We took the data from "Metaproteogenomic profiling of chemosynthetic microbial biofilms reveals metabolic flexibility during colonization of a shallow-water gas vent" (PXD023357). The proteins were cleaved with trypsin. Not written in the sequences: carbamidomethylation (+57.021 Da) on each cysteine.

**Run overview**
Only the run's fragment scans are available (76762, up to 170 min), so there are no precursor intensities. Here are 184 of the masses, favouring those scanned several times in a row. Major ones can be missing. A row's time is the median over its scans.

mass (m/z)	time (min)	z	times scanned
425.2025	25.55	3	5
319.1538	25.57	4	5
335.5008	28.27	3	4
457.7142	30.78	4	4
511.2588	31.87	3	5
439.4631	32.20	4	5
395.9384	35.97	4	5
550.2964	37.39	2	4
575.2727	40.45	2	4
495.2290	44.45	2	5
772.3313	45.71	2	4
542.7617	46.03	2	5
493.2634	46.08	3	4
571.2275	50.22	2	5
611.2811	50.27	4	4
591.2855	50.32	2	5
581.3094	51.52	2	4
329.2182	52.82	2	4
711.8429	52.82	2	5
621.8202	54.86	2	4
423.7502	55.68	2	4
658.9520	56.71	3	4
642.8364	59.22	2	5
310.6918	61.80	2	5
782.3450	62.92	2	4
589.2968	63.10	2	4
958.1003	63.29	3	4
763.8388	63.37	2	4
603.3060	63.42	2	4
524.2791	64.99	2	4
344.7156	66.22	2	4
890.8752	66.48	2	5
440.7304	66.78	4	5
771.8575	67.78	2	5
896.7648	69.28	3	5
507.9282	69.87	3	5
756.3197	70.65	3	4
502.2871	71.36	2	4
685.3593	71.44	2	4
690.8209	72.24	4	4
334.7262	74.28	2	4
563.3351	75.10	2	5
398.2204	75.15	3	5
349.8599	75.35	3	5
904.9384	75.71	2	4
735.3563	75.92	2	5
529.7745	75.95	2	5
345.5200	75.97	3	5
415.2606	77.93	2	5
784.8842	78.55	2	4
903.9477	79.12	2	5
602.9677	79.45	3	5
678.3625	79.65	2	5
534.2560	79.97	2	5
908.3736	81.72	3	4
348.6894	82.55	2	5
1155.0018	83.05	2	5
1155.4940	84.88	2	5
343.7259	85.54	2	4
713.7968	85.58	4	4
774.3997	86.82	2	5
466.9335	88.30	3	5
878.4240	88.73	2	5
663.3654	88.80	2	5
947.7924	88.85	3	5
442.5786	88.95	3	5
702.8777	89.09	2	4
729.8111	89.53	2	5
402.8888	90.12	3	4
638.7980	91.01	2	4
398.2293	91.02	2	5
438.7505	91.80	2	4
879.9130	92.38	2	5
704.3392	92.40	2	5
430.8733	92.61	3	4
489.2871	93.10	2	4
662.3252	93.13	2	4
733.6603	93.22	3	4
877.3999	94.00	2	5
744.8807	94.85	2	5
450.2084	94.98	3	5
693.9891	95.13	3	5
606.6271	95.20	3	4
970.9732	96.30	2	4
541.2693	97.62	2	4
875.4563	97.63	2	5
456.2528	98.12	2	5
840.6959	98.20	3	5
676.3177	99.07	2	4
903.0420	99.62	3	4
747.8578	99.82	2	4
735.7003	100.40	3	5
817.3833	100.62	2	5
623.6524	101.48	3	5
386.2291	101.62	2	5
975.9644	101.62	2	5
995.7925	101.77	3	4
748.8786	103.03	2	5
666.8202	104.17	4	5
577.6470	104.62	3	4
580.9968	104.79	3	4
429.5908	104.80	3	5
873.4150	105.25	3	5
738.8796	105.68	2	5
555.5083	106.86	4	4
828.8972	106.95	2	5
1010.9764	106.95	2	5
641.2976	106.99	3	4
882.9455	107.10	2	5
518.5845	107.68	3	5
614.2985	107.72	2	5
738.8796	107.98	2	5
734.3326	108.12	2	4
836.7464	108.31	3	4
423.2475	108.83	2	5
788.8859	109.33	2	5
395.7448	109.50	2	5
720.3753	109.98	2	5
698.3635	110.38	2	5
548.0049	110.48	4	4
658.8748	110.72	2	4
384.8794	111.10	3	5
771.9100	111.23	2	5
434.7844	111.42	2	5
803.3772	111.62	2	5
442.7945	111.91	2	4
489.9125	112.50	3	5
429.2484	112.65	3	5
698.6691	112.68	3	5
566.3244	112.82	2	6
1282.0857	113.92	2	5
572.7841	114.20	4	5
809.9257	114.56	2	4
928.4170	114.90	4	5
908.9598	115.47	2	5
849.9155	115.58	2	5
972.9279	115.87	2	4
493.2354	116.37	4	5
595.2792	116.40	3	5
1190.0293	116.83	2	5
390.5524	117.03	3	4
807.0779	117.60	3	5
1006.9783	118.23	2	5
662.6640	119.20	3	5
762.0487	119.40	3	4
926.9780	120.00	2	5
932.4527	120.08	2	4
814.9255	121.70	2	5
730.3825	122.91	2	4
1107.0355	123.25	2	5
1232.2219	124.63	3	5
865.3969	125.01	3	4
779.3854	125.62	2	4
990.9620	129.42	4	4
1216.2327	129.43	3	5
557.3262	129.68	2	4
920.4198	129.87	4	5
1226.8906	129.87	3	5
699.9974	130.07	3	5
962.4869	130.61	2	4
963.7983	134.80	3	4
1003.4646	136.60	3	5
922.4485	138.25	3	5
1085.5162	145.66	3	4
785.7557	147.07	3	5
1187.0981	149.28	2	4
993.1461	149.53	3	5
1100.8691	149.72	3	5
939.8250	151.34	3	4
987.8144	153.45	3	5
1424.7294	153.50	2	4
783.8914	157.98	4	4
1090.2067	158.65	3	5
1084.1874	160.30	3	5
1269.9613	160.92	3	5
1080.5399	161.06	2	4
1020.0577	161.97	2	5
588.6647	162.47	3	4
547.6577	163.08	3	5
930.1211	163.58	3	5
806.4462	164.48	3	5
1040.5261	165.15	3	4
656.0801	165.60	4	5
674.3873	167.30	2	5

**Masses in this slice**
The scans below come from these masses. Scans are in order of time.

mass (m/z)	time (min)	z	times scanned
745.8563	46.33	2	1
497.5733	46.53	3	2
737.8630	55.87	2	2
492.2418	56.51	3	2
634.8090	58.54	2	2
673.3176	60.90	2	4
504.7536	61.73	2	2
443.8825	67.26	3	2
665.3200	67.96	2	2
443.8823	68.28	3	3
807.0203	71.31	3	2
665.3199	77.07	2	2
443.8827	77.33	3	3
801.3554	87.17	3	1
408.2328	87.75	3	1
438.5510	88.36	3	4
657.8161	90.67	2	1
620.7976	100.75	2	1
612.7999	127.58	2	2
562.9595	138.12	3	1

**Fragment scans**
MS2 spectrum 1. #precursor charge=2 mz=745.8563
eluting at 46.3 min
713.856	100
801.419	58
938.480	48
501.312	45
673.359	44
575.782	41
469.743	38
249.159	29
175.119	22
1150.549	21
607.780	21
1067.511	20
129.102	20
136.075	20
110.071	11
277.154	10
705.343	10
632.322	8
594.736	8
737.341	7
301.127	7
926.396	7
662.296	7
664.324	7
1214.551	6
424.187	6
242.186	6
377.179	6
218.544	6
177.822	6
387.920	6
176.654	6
Plausible peptides:
* YIM[+15.9949]EHQGDVQVR: high, 99%
Matched peaks:
- immonium H, 110.071
- immonium Y, 136.075
- y1, 175.119
- a2, 249.159
- b2, 277.154
- b3, 424.187
- y8²⁺, 469.743
- y4, 501.312
- y10-CH4SO²⁺, 575.782
- y10²⁺, 607.780
- y11-CH4SO²⁺, 632.322
- y11²⁺, 664.324
- y6, 673.359
- p-CH4SO²⁺, 713.856
- p-NH3²⁺, 737.341
- y7, 801.419
- b8-CH4SO, 926.396
- y8, 938.480
- y9, 1067.511
- y10-CH4SO, 1150.549
- y10, 1214.551

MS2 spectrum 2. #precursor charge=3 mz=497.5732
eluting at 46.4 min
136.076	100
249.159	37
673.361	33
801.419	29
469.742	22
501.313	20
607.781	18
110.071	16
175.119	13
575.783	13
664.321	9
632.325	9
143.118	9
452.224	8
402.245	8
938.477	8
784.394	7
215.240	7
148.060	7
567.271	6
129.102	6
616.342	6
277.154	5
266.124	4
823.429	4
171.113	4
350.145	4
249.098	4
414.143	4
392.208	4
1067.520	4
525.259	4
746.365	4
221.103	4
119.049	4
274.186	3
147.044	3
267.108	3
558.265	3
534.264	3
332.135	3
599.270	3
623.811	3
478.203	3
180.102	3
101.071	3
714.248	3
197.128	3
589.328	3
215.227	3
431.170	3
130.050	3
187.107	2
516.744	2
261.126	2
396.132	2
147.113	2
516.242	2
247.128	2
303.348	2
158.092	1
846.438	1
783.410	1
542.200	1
Same neutral mass as scan 1, in a different charge state and at about the same time. The peaks in common include scan 1's y4, y6, y7, y8, y8²⁺, y9, y10²⁺ and y11²⁺.
Plausible peptides:
* YIM[+15.9949]EHQGDVQVR: high, 99%
Matched peaks:
- immonium Q, 101.071
- immonium H, 110.071
- immonium Y, 136.076
- y1-NH3, 158.092
- y1, 175.119
- internal EH-H2O, 249.098
- a2, 249.159
- internal IM[+15.9949], 261.126
- internal HQ, 266.124
- internal EH, 267.108
- y2, 274.186
- b2, 277.154
- y7-H2O²⁺, 392.208
- internal M[+15.9949]EH-H2O, 396.132
- y3, 402.245
- internal M[+15.9949]EH, 414.143
- y8²⁺, 469.742
- y4, 501.313
- y9-H2O²⁺, 525.259
- y9²⁺, 534.264
- internal M[+15.9949]EHQ, 542.200
- y10-CH4SO²⁺, 575.783
- y10-NH3²⁺, 599.270
- y10²⁺, 607.781
- y5, 616.342
- y11-CH4SO²⁺, 632.325
- y11²⁺, 664.321
- y6, 673.361
- y7-H2O, 783.410
- y7-NH3, 784.394
- y7, 801.419
- y8, 938.477
- y9, 1067.520

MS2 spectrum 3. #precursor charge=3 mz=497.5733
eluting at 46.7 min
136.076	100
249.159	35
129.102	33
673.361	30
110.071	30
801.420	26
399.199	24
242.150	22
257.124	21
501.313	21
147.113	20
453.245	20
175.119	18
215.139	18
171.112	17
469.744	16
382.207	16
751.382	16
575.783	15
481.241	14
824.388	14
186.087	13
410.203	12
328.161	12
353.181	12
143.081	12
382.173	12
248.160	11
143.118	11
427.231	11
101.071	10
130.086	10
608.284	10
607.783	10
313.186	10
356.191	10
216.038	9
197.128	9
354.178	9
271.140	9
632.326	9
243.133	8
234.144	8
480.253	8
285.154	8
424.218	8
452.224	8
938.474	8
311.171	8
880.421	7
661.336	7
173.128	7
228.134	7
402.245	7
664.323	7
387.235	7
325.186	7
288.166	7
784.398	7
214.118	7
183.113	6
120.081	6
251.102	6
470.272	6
The same neutral mass as scan 1, in a different charge state and at about the same time. The peaks in common include scan 1's y1, y4, y6, y7, y8, y8²⁺, y10²⁺ and y11²⁺.
Plausible peptides:
* YIM[+15.9949]EHQGDVQVR: high, 99%
Matched peaks:
- immonium Q, 101.071
- immonium H, 110.071
- immonium Y, 136.076
- y1, 175.119
- a2, 249.159
- y3, 402.245
- y8²⁺, 469.744
- y4, 501.313
- y10-CH4SO²⁺, 575.783
- y10²⁺, 607.783
- y10²⁺ isotope, 608.284
- y11-CH4SO²⁺, 632.326
- y11²⁺, 664.323
- y6, 673.361
- y7-NH3, 784.398
- y7, 801.420
- y8, 938.474

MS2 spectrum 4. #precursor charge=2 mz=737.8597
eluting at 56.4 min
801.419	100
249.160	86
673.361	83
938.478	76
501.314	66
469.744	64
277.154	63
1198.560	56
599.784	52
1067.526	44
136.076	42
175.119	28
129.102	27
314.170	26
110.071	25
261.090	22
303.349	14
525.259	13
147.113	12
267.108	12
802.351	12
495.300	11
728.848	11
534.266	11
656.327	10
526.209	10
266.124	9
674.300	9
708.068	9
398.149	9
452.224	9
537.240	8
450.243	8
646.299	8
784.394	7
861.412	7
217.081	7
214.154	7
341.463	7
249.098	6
Compared with scan 2, this peptide measures about 15.99 Da lighter. Shared peaks include that scan's y1, y4, y6, y7, y8, y8²⁺, y9 and y9²⁺. Shifted by that mass, divided by the ion's charge: that scan's y10²⁺ to 599.784, y11²⁺ to 656.327.
Plausible peptides:
* YIMEHQGDVQVR: high, 99%
Matched peaks:
- immonium H, 110.071
- immonium Y, 136.076
- y1, 175.119
- internal EH-H2O, 249.098
- a2, 249.160
- internal ME, 261.090
- internal HQ, 266.124
- internal EH, 267.108
- b2, 277.154
- internal MEH, 398.149
- y8²⁺, 469.744
- y4, 501.314
- y9-H2O²⁺, 525.259
- internal MEHQ, 526.209
- y9²⁺, 534.266
- b4, 537.240
- y10²⁺, 599.784
- a5, 646.299
- y11²⁺, 656.327
- y6, 673.361
- b5, 674.300
- p-H2O²⁺, 728.848
- y7-NH3, 784.394
- y7, 801.419
- b6, 802.351
- y8, 938.478
- y9, 1067.526
- y10, 1198.560

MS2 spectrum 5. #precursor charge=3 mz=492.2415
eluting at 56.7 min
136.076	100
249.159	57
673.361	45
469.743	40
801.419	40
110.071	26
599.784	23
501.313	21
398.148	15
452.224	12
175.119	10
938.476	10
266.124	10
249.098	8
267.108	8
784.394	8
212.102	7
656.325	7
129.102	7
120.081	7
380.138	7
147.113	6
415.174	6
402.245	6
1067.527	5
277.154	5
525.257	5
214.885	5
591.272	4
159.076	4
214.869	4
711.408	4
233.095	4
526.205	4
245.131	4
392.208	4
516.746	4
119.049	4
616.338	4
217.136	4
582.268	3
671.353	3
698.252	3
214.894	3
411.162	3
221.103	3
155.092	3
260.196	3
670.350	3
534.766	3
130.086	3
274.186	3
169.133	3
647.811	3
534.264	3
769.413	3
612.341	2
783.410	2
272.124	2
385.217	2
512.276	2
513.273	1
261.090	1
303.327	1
Same neutral mass as scan 4, in a different charge state and at about the same time. The peaks in common include that scan's y6, y7, y8, y8²⁺, y9, y9²⁺, y10²⁺ and y11²⁺.
Plausible peptides:
* YIMEHQGDVQVR: high, 99%
Matched peaks:
- immonium H, 110.071
- immonium Y, 136.076
- y1, 175.119
- internal IM-CO, 217.136
- internal ME-CO, 233.095
- internal IM, 245.131
- internal EH-H2O, 249.098
- a2, 249.159
- internal ME, 261.090
- internal HQ, 266.124
- internal EH, 267.108
- internal GDV, 272.124
- y2, 274.186
- b2, 277.154
- internal MEH-H2O, 380.138
- y3-NH3, 385.217
- y7-H2O²⁺, 392.208
- internal MEH, 398.148
- y3, 402.245
- y8²⁺, 469.743
- y4, 501.313
- y9-H2O²⁺, 525.257
- internal MEHQ, 526.205
- y9²⁺, 534.264
- y9²⁺ isotope, 534.766
- y10-NH3²⁺, 591.272
- y10²⁺, 599.784
- y5, 616.338
- y11-NH3²⁺, 647.811
- y11²⁺, 656.325
- y6, 673.361
- y7-H2O, 783.410
- y7-NH3, 784.394
- y7, 801.419
- y8, 938.476
- y9, 1067.527

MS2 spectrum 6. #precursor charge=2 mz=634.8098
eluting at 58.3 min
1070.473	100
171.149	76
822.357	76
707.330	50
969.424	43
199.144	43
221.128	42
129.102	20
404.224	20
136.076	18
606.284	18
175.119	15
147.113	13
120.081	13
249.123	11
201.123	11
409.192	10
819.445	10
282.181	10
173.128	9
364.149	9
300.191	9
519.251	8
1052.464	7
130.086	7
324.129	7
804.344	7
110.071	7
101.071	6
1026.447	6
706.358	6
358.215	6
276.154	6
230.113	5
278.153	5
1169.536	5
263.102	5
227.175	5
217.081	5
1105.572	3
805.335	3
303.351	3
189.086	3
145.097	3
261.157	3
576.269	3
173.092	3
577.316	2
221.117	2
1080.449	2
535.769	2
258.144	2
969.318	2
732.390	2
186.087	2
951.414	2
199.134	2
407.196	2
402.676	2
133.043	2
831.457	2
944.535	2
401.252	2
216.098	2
Plausible peptides:
* VVTFDTSDQTR: high, 99%
Matched peaks:
- immonium Q, 101.071
- immonium F, 120.081
- a2, 171.149
- internal VT-CO, 173.128
- y1, 175.119
- internal TS, 189.086
- b2, 199.144
- internal VT, 201.123
- internal DT, 217.081
- internal TF-CO, 221.128
- internal QT, 230.113
- internal TF, 249.123
- internal FD, 263.102
- b3-H2O, 282.181
- b3, 300.191
- internal TFD, 364.149
- y7-H2O²⁺, 402.676
- y3, 404.224
- y4, 519.251
- y10-H2O²⁺, 576.269
- y5, 606.284
- y6, 707.330
- y7-H2O, 804.344
- y7-NH3, 805.335
- y7, 822.357
- y8-H2O, 951.414
- y8, 969.424
- y9-H2O, 1052.464
- y9, 1070.473
- y10, 1169.536

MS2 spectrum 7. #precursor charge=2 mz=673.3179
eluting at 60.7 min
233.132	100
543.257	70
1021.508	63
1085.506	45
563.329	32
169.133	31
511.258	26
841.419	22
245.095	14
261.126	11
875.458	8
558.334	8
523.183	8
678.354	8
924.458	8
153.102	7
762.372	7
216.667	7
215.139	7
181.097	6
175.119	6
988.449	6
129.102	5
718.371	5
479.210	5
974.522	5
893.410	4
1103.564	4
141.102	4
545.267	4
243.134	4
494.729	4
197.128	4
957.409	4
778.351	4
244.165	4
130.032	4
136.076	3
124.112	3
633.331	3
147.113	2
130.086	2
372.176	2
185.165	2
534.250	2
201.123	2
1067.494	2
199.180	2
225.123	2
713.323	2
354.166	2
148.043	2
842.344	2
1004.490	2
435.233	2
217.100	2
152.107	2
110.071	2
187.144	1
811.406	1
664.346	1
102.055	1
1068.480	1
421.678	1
Plausible peptides:
* M[+15.9949]IPM[+15.9949]YDYRPK: high, 99%
Matched peaks:
- y1-H2O, 129.102
- y1-NH3, 130.086
- immonium Y, 136.076
- y1, 147.113
- b2-CH4SO, 197.128
- internal PM[+15.9949]-CO, 217.100
- a2, 233.132
- y2, 244.165
- internal PM[+15.9949], 245.095
- b2, 261.126
- y7²⁺, 494.729
- y8-CH4SO²⁺, 511.258
- internal PM[+15.9949]YD, 523.183
- y8-H2O²⁺, 534.250
- y8²⁺, 543.257
- y4, 563.329
- y5, 678.354
- y6, 841.419
- internal PM[+15.9949]YDYR, 842.344
- y7-CH4SO, 924.458
- y7, 988.449
- y8-CH4SO, 1021.508
- y8-H2O, 1067.494
- y8-NH3, 1068.480
- y8, 1085.506

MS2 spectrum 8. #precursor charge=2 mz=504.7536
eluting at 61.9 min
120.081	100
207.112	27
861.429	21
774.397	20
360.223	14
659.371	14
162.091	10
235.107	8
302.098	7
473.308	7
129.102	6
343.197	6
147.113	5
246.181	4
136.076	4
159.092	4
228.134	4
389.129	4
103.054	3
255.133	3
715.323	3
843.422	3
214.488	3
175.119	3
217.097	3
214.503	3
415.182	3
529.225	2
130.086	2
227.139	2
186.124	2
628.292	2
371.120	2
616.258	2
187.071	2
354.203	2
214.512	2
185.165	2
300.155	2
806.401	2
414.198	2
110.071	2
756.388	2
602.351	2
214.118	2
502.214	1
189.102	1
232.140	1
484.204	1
Plausible peptides:
* FSDGEINVK: high, 99%
Matched peaks:
- immonium F, 120.081
- y1-H2O, 129.102
- y1-NH3, 130.086
- y1, 147.113
- internal NV-CO, 186.124
- internal GE, 187.071
- a2, 207.112
- internal NV, 214.118
- b2-H2O, 217.097
- internal IN, 228.134
- b2, 235.107
- y2, 246.181
- internal GEI, 300.155
- internal DGE, 302.098
- y3-NH3, 343.197
- y3, 360.223
- internal SDGE, 389.129
- internal GEIN, 414.198
- internal DGEI, 415.182
- y4, 473.308
- y5, 602.351
- y6, 659.371
- y7-H2O, 756.388
- y7, 774.397
- y8-H2O, 843.422
- y8, 861.429

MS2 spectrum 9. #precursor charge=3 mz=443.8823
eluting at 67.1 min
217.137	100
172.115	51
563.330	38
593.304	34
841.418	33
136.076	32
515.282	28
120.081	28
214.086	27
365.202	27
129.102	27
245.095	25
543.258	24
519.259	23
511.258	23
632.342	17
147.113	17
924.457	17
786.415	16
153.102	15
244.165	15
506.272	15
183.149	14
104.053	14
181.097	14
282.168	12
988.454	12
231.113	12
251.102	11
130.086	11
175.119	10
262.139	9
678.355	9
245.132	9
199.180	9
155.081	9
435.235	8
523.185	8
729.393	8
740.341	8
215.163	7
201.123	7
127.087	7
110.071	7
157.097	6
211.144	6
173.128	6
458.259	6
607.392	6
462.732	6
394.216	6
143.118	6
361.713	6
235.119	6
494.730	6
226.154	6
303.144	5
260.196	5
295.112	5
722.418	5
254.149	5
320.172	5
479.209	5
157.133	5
Relative to scan 7, the neutral mass is about 16.00 Da lighter. Shared peaks include that scan's y1, y2, y4, y5, y6, y7, y7²⁺ and y8²⁺. Moved by the same mass: scan 7's b2 to 245.132.
Plausible peptides:
* MIPM[+15.9949]YDYRPK: high, 99%
Matched peaks:
- immonium M, 104.053
- y1-H2O, 129.102
- y1-NH3, 130.086
- immonium Y, 136.076
- y1, 147.113
- a2, 217.137
- y2-H2O, 226.154
- y2, 244.165
- b2, 245.132
- y4²⁺, 282.168
- y7-CH4SO²⁺, 462.732
- y7²⁺, 494.730
- y8-CH4SO²⁺, 511.258
- internal PM[+15.9949]YD, 523.185
- y8²⁺, 543.258
- y4, 563.330
- y5, 678.355
- y6, 841.418
- y7-CH4SO, 924.457
- y7, 988.454

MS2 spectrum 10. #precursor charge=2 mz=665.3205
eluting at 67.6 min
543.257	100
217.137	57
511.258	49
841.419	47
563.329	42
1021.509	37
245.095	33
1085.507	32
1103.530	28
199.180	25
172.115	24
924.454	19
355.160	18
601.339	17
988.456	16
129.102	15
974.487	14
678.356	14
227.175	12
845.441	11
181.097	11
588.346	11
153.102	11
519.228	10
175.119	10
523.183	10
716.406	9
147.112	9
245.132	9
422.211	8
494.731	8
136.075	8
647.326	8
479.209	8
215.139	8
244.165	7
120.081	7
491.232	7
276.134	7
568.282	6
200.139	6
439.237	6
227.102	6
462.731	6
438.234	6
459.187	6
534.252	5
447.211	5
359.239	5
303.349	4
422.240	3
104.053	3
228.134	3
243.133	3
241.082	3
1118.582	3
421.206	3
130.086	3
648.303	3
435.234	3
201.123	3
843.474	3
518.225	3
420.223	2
The same neutral mass as scan 9, at another charge and at about the same time. Recurring here: that scan's y1, y2, y4, y5, y6, y7, y7²⁺ and y8²⁺.
Plausible peptides:
* MIPM[+15.9949]YDYRPK: high, 99%
Matched peaks:
- immonium M, 104.053
- y1-H2O, 129.102
- y1-NH3, 130.086
- immonium Y, 136.075
- y1, 147.112
- a2, 217.137
- y2, 244.165
- internal PM[+15.9949], 245.095
- b2, 245.132
- y7-CH4SO²⁺, 462.731
- y7²⁺, 494.731
- y8-CH4SO²⁺, 511.258
- internal PM[+15.9949]YD, 523.183
- y8-H2O²⁺, 534.252
- y8²⁺, 543.257
- y4, 563.329
- y5, 678.356
- y6, 841.419
- y7-CH4SO, 924.454
- y7, 988.456
- y8-CH4SO, 1021.509
- y8, 1085.507

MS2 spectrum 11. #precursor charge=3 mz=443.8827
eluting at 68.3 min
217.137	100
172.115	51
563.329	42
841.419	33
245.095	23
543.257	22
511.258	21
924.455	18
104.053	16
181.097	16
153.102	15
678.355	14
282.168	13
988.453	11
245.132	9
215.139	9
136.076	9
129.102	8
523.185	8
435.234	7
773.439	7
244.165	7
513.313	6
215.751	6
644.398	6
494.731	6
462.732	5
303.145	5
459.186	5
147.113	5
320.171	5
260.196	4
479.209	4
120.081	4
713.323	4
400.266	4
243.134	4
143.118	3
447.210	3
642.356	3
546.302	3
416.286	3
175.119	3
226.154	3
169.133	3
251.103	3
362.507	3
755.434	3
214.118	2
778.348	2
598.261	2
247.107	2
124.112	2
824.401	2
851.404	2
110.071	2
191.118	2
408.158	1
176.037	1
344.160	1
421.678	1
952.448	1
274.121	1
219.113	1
The same neutral mass as scan 10, in a different charge state. Shared peaks include scan 10's y1, y2, y4, y5, y6, y7, y7²⁺ and y8²⁺.
Plausible peptides:
* MIPM[+15.9949]YDYRPK: high, 99%
Matched peaks:
- immonium M, 104.053
- y1-H2O, 129.102
- immonium Y, 136.076
- y1, 147.113
- a2, 217.137
- y2-H2O, 226.154
- y2, 244.165
- internal PM[+15.9949], 245.095
- b2, 245.132
- y4²⁺, 282.168
- internal YR, 320.171
- y8³⁺, 362.507
- y3, 400.266
- internal PM[+15.9949]Y, 408.158
- y7-CH4SO²⁺, 462.732
- y7²⁺, 494.731
- y8-CH4SO²⁺, 511.258
- internal PM[+15.9949]YD, 523.185
- y8²⁺, 543.257
- y4-NH3, 546.302
- y4, 563.329
- internal YDYR, 598.261
- y5, 678.355
- y6-NH3, 824.401
- y6, 841.419
- y7-CH4SO, 924.455
- y7, 988.453

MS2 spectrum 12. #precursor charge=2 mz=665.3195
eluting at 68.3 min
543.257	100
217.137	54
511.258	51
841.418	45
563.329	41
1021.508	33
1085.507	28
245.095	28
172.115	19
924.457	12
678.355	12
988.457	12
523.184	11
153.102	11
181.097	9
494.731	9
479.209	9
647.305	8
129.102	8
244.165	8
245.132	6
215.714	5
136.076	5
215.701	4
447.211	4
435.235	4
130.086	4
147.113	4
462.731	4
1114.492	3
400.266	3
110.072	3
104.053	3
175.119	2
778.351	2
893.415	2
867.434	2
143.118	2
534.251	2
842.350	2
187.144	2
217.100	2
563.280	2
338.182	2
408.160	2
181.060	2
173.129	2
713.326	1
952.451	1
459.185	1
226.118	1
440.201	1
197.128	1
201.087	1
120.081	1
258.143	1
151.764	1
Same neutral mass as scan 9, at another charge. Recurring here: scan 9's y1, y2, y4, y5, y6, y7, y7²⁺ and y8²⁺.
Plausible peptides:
* MIPM[+15.9949]YDYRPK: high, 99%
Matched peaks:
- immonium M, 104.053
- y1-H2O, 129.102
- y1-NH3, 130.086
- immonium Y, 136.076
- y1, 147.113
- internal PM[+15.9949]-CO, 217.100
- a2, 217.137
- y2, 244.165
- internal PM[+15.9949], 245.095
- b2, 245.132
- y3, 400.266
- internal PM[+15.9949]Y, 408.160
- y7-CH4SO²⁺, 462.731
- y7²⁺, 494.731
- y8-CH4SO²⁺, 511.258
- internal PM[+15.9949]YD, 523.184
- y8-H2O²⁺, 534.251
- y8²⁺, 543.257
- y4, 563.329
- y5, 678.355
- y6, 841.418
- internal PM[+15.9949]YDYR, 842.350
- y7-CH4SO, 924.457
- y7, 988.457
- y8-CH4SO, 1021.508
- y8, 1085.507

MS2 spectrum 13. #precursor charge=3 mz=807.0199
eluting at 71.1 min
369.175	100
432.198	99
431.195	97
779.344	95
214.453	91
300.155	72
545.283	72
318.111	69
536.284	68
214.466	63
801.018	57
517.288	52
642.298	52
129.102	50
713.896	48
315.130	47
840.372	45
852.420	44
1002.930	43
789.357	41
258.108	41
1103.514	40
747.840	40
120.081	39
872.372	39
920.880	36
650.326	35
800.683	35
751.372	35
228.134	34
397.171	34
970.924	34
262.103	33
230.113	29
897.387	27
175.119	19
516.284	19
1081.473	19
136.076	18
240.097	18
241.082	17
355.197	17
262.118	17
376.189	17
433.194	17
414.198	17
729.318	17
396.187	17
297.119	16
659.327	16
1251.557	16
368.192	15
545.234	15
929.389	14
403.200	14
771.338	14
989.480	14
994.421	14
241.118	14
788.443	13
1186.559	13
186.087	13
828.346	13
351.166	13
Plausible peptides:
* QEGVFNADSGYM[+15.9949]GGHTTNPTYR with an M+1 precursor: high, 99%
Matched peaks:
- immonium F, 120.081
- immonium Y, 136.076
- y1, 175.119
- internal NA, 186.087
- a2, 230.113
- b2-H2O, 240.097
- b2-NH3, 241.082
- b2, 258.108
- internal FN, 262.118
- b3-H2O, 297.119
- b3, 315.130
- y6²⁺, 376.189
- b4-H2O, 396.187
- b4-NH3, 397.171
- b4, 414.198
- y4, 536.284
- y5, 650.326
- b7-NH3, 729.318
- y6, 751.372
- y14²⁺, 779.344
- p-H2O³⁺, 800.683
- p-H2O³⁺ isotope, 801.018
- y15-NH3²⁺, 828.346
- y16-CH4SO²⁺, 840.372
- y7, 852.420
- y16²⁺, 872.372
- y17-NH3²⁺, 920.880
- y17²⁺, 929.389
- y18-CH4SO²⁺, 970.924
- y8, 989.480
- y18-NH3²⁺, 994.421
- y18²⁺, 1002.930
- y10, 1103.514
- y11-CH4SO, 1186.559

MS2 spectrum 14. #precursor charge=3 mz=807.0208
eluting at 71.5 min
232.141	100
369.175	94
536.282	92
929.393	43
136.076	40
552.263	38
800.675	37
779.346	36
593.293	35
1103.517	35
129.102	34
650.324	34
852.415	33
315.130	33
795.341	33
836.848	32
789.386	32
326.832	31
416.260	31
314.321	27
Plausible peptides:
* QEGVFNADSGYM[+15.9949]GGHTTNPTYR with an M+1 precursor: fairly high, 90%
Matched peaks:
- immonium Y, 136.076
- b3, 315.130
- y4, 536.282
- y10²⁺, 552.263
- y5, 650.324
- y14²⁺, 779.346
- p-H2O³⁺, 800.675
- y15²⁺, 836.848
- y7, 852.415
- y17²⁺, 929.393
- y10, 1103.517

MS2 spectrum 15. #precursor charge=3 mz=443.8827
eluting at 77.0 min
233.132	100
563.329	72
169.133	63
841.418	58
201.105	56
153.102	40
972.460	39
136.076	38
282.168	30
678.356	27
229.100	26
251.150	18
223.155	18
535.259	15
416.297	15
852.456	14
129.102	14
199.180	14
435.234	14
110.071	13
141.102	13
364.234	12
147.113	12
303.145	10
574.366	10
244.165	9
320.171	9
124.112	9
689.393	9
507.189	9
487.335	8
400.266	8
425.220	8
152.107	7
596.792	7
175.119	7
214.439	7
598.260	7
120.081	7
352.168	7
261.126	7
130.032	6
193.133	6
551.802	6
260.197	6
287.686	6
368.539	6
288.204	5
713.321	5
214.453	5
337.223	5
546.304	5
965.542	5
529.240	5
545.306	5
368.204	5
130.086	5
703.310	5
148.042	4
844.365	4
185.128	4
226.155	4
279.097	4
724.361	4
The same precursor as scan 11, but 9 min later. A modification may sit on another residue here, which would move the fragments between the two sites. Recurring here: scan 11's y1, y2, y3, y4, y4²⁺, y5 and y6.
Plausible peptides:
* M[+15.9949]IPMYDYRPK: high, 99%
Matched peaks:
- y1-H2O, 129.102
- y1-NH3, 130.086
- immonium Y, 136.076
- y1, 147.113
- internal PM-CO, 201.105
- y2-H2O, 226.155
- internal PM, 229.100
- a2, 233.132
- y2, 244.165
- b2, 261.126
- internal YD, 279.097
- y4²⁺, 282.168
- internal YR, 320.171
- y3, 400.266
- b4-CH4SO, 425.220
- internal PMYD, 507.189
- y8²⁺, 535.259
- y4-NH3, 546.304
- y4, 563.329
- internal YDYR, 598.260
- y5, 678.356
- b6-CH4SO, 703.310
- y6, 841.418
- y7, 972.460

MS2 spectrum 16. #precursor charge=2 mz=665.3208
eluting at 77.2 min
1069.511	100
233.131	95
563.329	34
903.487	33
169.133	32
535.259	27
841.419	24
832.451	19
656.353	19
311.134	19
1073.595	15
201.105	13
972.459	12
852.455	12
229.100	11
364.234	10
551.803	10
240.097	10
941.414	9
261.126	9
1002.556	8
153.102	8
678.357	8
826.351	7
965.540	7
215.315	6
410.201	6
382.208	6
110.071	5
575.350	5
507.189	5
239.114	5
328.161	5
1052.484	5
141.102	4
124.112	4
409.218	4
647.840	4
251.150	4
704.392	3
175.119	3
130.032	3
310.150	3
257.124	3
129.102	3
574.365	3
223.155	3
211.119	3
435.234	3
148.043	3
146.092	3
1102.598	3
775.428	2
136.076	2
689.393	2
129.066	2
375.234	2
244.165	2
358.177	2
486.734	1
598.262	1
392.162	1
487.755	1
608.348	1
Same precursor as scan 10, but 10 min later. A modification may sit on another residue here, which would move the fragments between the two sites. The peaks in common include that scan's y2, y4, y5 and y6.
Plausible peptides:
* M[+15.9949]IPMYDYRPK: high, 99%
Matched peaks:
- y1-H2O, 129.102
- immonium Y, 136.076
- internal PM-CO, 201.105
- internal PM, 229.100
- a2, 233.131
- y2, 244.165
- b2, 261.126
- b3, 358.177
- internal PMY, 392.162
- y7²⁺, 486.734
- internal PMYD, 507.189
- y8²⁺, 535.259
- y4, 563.329
- internal YDYR, 598.262
- y5, 678.357
- internal PMYDYR, 826.351
- y6, 841.419
- y7, 972.459
- y8-NH3, 1052.484
- y8, 1069.511

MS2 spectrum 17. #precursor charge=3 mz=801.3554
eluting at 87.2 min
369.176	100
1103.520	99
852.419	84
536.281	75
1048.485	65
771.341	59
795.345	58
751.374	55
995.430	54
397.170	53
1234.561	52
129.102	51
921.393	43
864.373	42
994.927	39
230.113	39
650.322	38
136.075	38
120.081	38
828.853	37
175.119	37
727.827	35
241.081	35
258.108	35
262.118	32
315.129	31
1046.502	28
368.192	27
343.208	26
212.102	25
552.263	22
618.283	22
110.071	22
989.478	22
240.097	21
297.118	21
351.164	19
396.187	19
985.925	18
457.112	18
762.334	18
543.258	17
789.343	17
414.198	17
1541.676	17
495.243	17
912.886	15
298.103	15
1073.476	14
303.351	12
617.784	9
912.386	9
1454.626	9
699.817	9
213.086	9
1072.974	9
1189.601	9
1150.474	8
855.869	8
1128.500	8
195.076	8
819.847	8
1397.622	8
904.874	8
Plausible peptides:
* QEGVFNADSGYMGGHTTNPTYR: high, 99%
Matched peaks:
- immonium H, 110.071
- immonium F, 120.081
- immonium Y, 136.075
- y1, 175.119
- internal NP, 212.102
- a2, 230.113
- b2-H2O, 240.097
- b2-NH3, 241.081
- b2, 258.108
- internal FN, 262.118
- b3-H2O, 297.118
- b3-NH3, 298.103
- b3, 315.129
- b4-H2O, 396.187
- b4-NH3, 397.170
- b4, 414.198
- y8²⁺, 495.243
- y4, 536.281
- b5-H2O, 543.258
- y10²⁺, 552.263
- y11²⁺, 617.784
- y5, 650.322
- y13²⁺, 727.827
- y6, 751.374
- y14-H2O²⁺, 762.334
- y14²⁺, 771.341
- p-H2O³⁺, 795.345
- y15-H2O²⁺, 819.847
- y15²⁺, 828.853
- y7, 852.419
- y16-NH3²⁺, 855.869
- y16²⁺, 864.373
- y17-H2O²⁺, 912.386
- y17-NH3²⁺, 912.886
- y17²⁺, 921.393
- y18-H2O²⁺, 985.925
- y8, 989.478
- y18²⁺, 994.927
- y18²⁺ isotope, 995.430
- y9, 1046.502
- y20²⁺, 1072.974
- y20²⁺ isotope, 1073.476
- y10, 1103.520
- y21-H2O²⁺, 1128.500
- b11-H2O, 1150.474
- y11, 1234.561
- y12, 1397.622
- y14, 1541.676

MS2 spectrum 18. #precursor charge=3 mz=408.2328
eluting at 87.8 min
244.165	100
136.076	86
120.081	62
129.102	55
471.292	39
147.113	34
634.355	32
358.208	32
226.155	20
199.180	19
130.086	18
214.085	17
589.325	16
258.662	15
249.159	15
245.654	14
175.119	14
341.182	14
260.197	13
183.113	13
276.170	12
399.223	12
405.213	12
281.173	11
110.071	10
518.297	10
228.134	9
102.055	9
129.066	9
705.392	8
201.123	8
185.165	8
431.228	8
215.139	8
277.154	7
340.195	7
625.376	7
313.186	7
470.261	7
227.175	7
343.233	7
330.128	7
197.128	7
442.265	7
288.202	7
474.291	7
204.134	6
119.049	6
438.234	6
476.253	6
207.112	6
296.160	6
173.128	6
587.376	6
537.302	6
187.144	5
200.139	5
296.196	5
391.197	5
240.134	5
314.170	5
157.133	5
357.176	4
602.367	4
Plausible peptides:
* FKELAYLNPK: high, 99%
Matched peaks:
- immonium E, 102.055
- immonium F, 120.081
- y1-H2O, 129.102
- y1-NH3, 130.086
- immonium Y, 136.076
- y1, 147.113
- internal LN-CO, 200.139
- y2-H2O, 226.155
- internal LN, 228.134
- y2, 244.165
- internal YL-CO, 249.159
- b2, 276.170
- internal YL, 277.154
- internal ELA-H2O, 296.160
- internal ELA, 314.170
- y3-H2O, 340.195
- y3-NH3, 341.182
- y3, 358.208
- internal YLN, 391.197
- b3, 405.213
- internal KELA, 442.265
- y4, 471.292
- b4, 518.297
- y5, 634.355
- y6, 705.392

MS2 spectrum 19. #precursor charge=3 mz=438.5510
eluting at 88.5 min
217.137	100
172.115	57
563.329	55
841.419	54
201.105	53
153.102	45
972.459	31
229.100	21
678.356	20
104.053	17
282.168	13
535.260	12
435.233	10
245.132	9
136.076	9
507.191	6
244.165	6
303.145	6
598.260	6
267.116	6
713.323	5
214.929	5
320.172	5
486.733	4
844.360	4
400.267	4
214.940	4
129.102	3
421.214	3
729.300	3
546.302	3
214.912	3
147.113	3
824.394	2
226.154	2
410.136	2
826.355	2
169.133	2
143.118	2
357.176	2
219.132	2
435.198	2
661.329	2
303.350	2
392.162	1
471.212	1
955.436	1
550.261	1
Against scan 12, the neutral mass is about 15.99 Da lighter. Shared peaks include that scan's b2, y1, y2, y3, y4, y5 and y6. Shifted by that mass, divided by the ion's charge: scan 12's y7 to 972.459, y7²⁺ to 486.733, y8²⁺ to 535.260.
Plausible peptides:
* MIPMYDYRPK: high, 99%
Matched peaks:
- immonium M, 104.053
- y1-H2O, 129.102
- immonium Y, 136.076
- y1, 147.113
- internal PM-CO, 201.105
- a2, 217.137
- y2-H2O, 226.154
- internal PM, 229.100
- y2, 244.165
- b2, 245.132
- y4²⁺, 282.168
- internal YR, 320.172
- y8³⁺, 357.176
- internal PMY, 392.162
- y3, 400.267
- internal MYD, 410.136
- y6²⁺, 421.214
- internal DYR, 435.198
- y7²⁺, 486.733
- internal PMYD, 507.191
- y8²⁺, 535.260
- y4-NH3, 546.302
- y4, 563.329
- internal YDYR, 598.260
- y5-NH3, 661.329
- y5, 678.356
- y6-NH3, 824.394
- internal PMYDYR, 826.355
- y6, 841.419
- y7-NH3, 955.436
- y7, 972.459

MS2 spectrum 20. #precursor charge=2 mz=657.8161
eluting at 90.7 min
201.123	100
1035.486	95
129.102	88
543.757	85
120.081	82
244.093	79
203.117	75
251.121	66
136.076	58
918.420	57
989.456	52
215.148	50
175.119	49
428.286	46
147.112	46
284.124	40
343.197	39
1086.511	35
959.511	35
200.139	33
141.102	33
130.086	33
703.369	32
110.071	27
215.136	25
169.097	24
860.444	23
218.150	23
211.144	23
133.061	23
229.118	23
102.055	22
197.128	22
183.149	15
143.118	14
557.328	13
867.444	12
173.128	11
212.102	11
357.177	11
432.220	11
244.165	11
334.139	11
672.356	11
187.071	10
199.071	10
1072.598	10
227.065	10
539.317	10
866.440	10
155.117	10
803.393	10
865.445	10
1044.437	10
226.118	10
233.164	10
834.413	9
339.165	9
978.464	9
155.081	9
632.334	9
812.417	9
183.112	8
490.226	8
Plausible peptides:
* DLPADMDEPIAK: high, 99%
Matched peaks:
- immonium E, 102.055
- y1-H2O, 129.102
- y1-NH3, 130.086
- y1, 147.112
- y2-H2O, 200.139
- a2, 201.123
- y2, 218.150
- b2, 229.118
- internal PAD, 284.124
- y4, 428.286
- y5-H2O, 539.317
- y10²⁺, 543.757
- y5, 557.328
- y6, 672.356
- y7, 803.393
- y8, 918.420
- y9, 989.456
- y10, 1086.511

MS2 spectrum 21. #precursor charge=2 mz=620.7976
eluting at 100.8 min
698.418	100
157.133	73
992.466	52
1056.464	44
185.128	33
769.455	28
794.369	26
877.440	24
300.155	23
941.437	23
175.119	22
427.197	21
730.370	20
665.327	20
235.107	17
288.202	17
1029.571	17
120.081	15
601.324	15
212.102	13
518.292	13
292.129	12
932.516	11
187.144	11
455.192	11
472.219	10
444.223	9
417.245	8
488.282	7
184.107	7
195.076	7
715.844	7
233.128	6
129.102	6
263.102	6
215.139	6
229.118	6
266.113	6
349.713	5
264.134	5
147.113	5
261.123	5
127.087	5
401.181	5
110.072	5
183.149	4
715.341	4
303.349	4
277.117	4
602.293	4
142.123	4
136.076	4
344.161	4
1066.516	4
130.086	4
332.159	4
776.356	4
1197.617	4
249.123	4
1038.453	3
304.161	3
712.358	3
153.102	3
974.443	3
Plausible peptides:
* ALDFEM[+15.9949]TELR: high, 99%
Matched peaks:
- immonium F, 120.081
- a2, 157.133
- y1, 175.119
- b2, 185.128
- y2, 288.202
- b3, 300.155
- y3, 417.245
- y4, 518.292
- y5-CH4SO, 601.324
- y5, 665.327
- y6-CH4SO, 730.370
- y6-H2O, 776.356
- y6, 794.369
- y7-CH4SO, 877.440
- y7, 941.437
- y8-CH4SO, 992.466
- y8-H2O, 1038.453
- y8, 1056.464

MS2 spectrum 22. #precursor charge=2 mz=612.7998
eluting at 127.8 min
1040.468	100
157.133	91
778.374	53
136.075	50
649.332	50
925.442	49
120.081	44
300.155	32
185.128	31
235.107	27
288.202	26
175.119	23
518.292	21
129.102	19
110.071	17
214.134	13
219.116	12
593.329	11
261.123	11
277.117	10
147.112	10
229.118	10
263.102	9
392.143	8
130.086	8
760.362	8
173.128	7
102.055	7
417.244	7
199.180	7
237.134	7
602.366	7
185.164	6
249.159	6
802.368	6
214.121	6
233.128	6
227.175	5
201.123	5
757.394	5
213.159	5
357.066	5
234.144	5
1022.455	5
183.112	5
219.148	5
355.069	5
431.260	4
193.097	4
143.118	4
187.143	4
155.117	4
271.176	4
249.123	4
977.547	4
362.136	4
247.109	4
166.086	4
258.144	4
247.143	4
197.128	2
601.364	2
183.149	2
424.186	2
Against scan 21, this peptide measures about 16.00 Da lighter. Shared peaks include that scan's b2, b3, y1, y2, y3 and y4. Moved by the same mass: that scan's y5 to 649.332, y6 to 778.374, y7 to 925.442, y8 to 1040.468.
Plausible peptides:
* ALDFEMTELR: high, 99%
Matched peaks:
- immonium E, 102.055
- immonium F, 120.081
- a2, 157.133
- y1, 175.119
- b2, 185.128
- internal LD-CO, 201.123
- internal LD, 229.118
- internal DF-CO, 235.107
- internal FE-CO, 249.123
- internal DF, 263.102
- y2-NH3, 271.176
- internal FE, 277.117
- y2, 288.202
- b3, 300.155
- internal EMT, 362.136
- internal DFE, 392.143
- y3, 417.244
- y4, 518.292
- y5, 649.332
- y6-H2O, 760.362
- y6, 778.374
- y7, 925.442
- y8-H2O, 1022.455
- y8, 1040.468

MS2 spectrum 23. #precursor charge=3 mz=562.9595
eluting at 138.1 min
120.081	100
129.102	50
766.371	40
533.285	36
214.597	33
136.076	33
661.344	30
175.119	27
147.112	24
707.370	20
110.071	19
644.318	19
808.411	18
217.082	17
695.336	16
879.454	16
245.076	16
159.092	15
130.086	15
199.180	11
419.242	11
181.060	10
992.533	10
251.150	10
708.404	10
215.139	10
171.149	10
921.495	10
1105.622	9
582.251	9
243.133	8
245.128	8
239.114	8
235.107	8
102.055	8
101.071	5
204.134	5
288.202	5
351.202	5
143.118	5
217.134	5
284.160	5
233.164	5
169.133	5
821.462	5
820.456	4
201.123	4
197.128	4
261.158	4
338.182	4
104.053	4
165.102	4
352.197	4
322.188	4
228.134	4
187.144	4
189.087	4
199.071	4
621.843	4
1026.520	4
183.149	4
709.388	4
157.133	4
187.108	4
Plausible peptides:
* DEVTHLALFQNMIR: high, 99%
Matched peaks:
- immonium Q, 101.071
- immonium E, 102.055
- immonium M, 104.053
- immonium H, 110.071
- immonium F, 120.081
- y1, 175.119
- internal VT, 201.123
- a2, 217.082
- internal LF-CO, 233.164
- internal TH, 239.114
- b2, 245.076
- internal HL, 251.150
- internal LF, 261.158
- y2, 288.202
- internal HLA, 322.188
- internal VTH, 338.182
- internal THL, 352.197
- y3, 419.242
- y4, 533.285
- b5, 582.251
- y10²⁺, 621.843
- y5-NH3, 644.318
- y5, 661.344
- b6, 695.336
- b7, 766.371
- y6, 808.411
- b8, 879.454
- y7, 921.495
- y8, 992.533
- b9, 1026.520
- y9, 1105.622

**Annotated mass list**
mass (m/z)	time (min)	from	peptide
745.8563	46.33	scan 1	YIM[+15.9949]EHQGDVQVR
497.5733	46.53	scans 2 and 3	YIM[+15.9949]EHQGDVQVR
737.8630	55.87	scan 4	YIMEHQGDVQVR
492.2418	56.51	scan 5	YIMEHQGDVQVR
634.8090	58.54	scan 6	VVTFDTSDQTR
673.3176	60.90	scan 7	M[+15.9949]IPM[+15.9949]YDYRPK
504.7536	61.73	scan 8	FSDGEINVK
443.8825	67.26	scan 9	MIPM[+15.9949]YDYRPK
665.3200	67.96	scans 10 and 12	MIPM[+15.9949]YDYRPK
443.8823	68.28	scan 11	MIPM[+15.9949]YDYRPK
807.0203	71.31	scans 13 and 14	QEGVFNADSGYM[+15.9949]GGHTTNPTYR with an M+1 precursor
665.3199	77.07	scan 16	M[+15.9949]IPMYDYRPK
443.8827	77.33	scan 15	M[+15.9949]IPMYDYRPK
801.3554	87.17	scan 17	QEGVFNADSGYMGGHTTNPTYR
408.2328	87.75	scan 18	FKELAYLNPK
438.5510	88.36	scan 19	MIPMYDYRPK
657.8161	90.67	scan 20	DLPADMDEPIAK
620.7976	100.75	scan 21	ALDFEM[+15.9949]TELR
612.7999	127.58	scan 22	ALDFEMTELR
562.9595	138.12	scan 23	DEVTHLALFQNMIR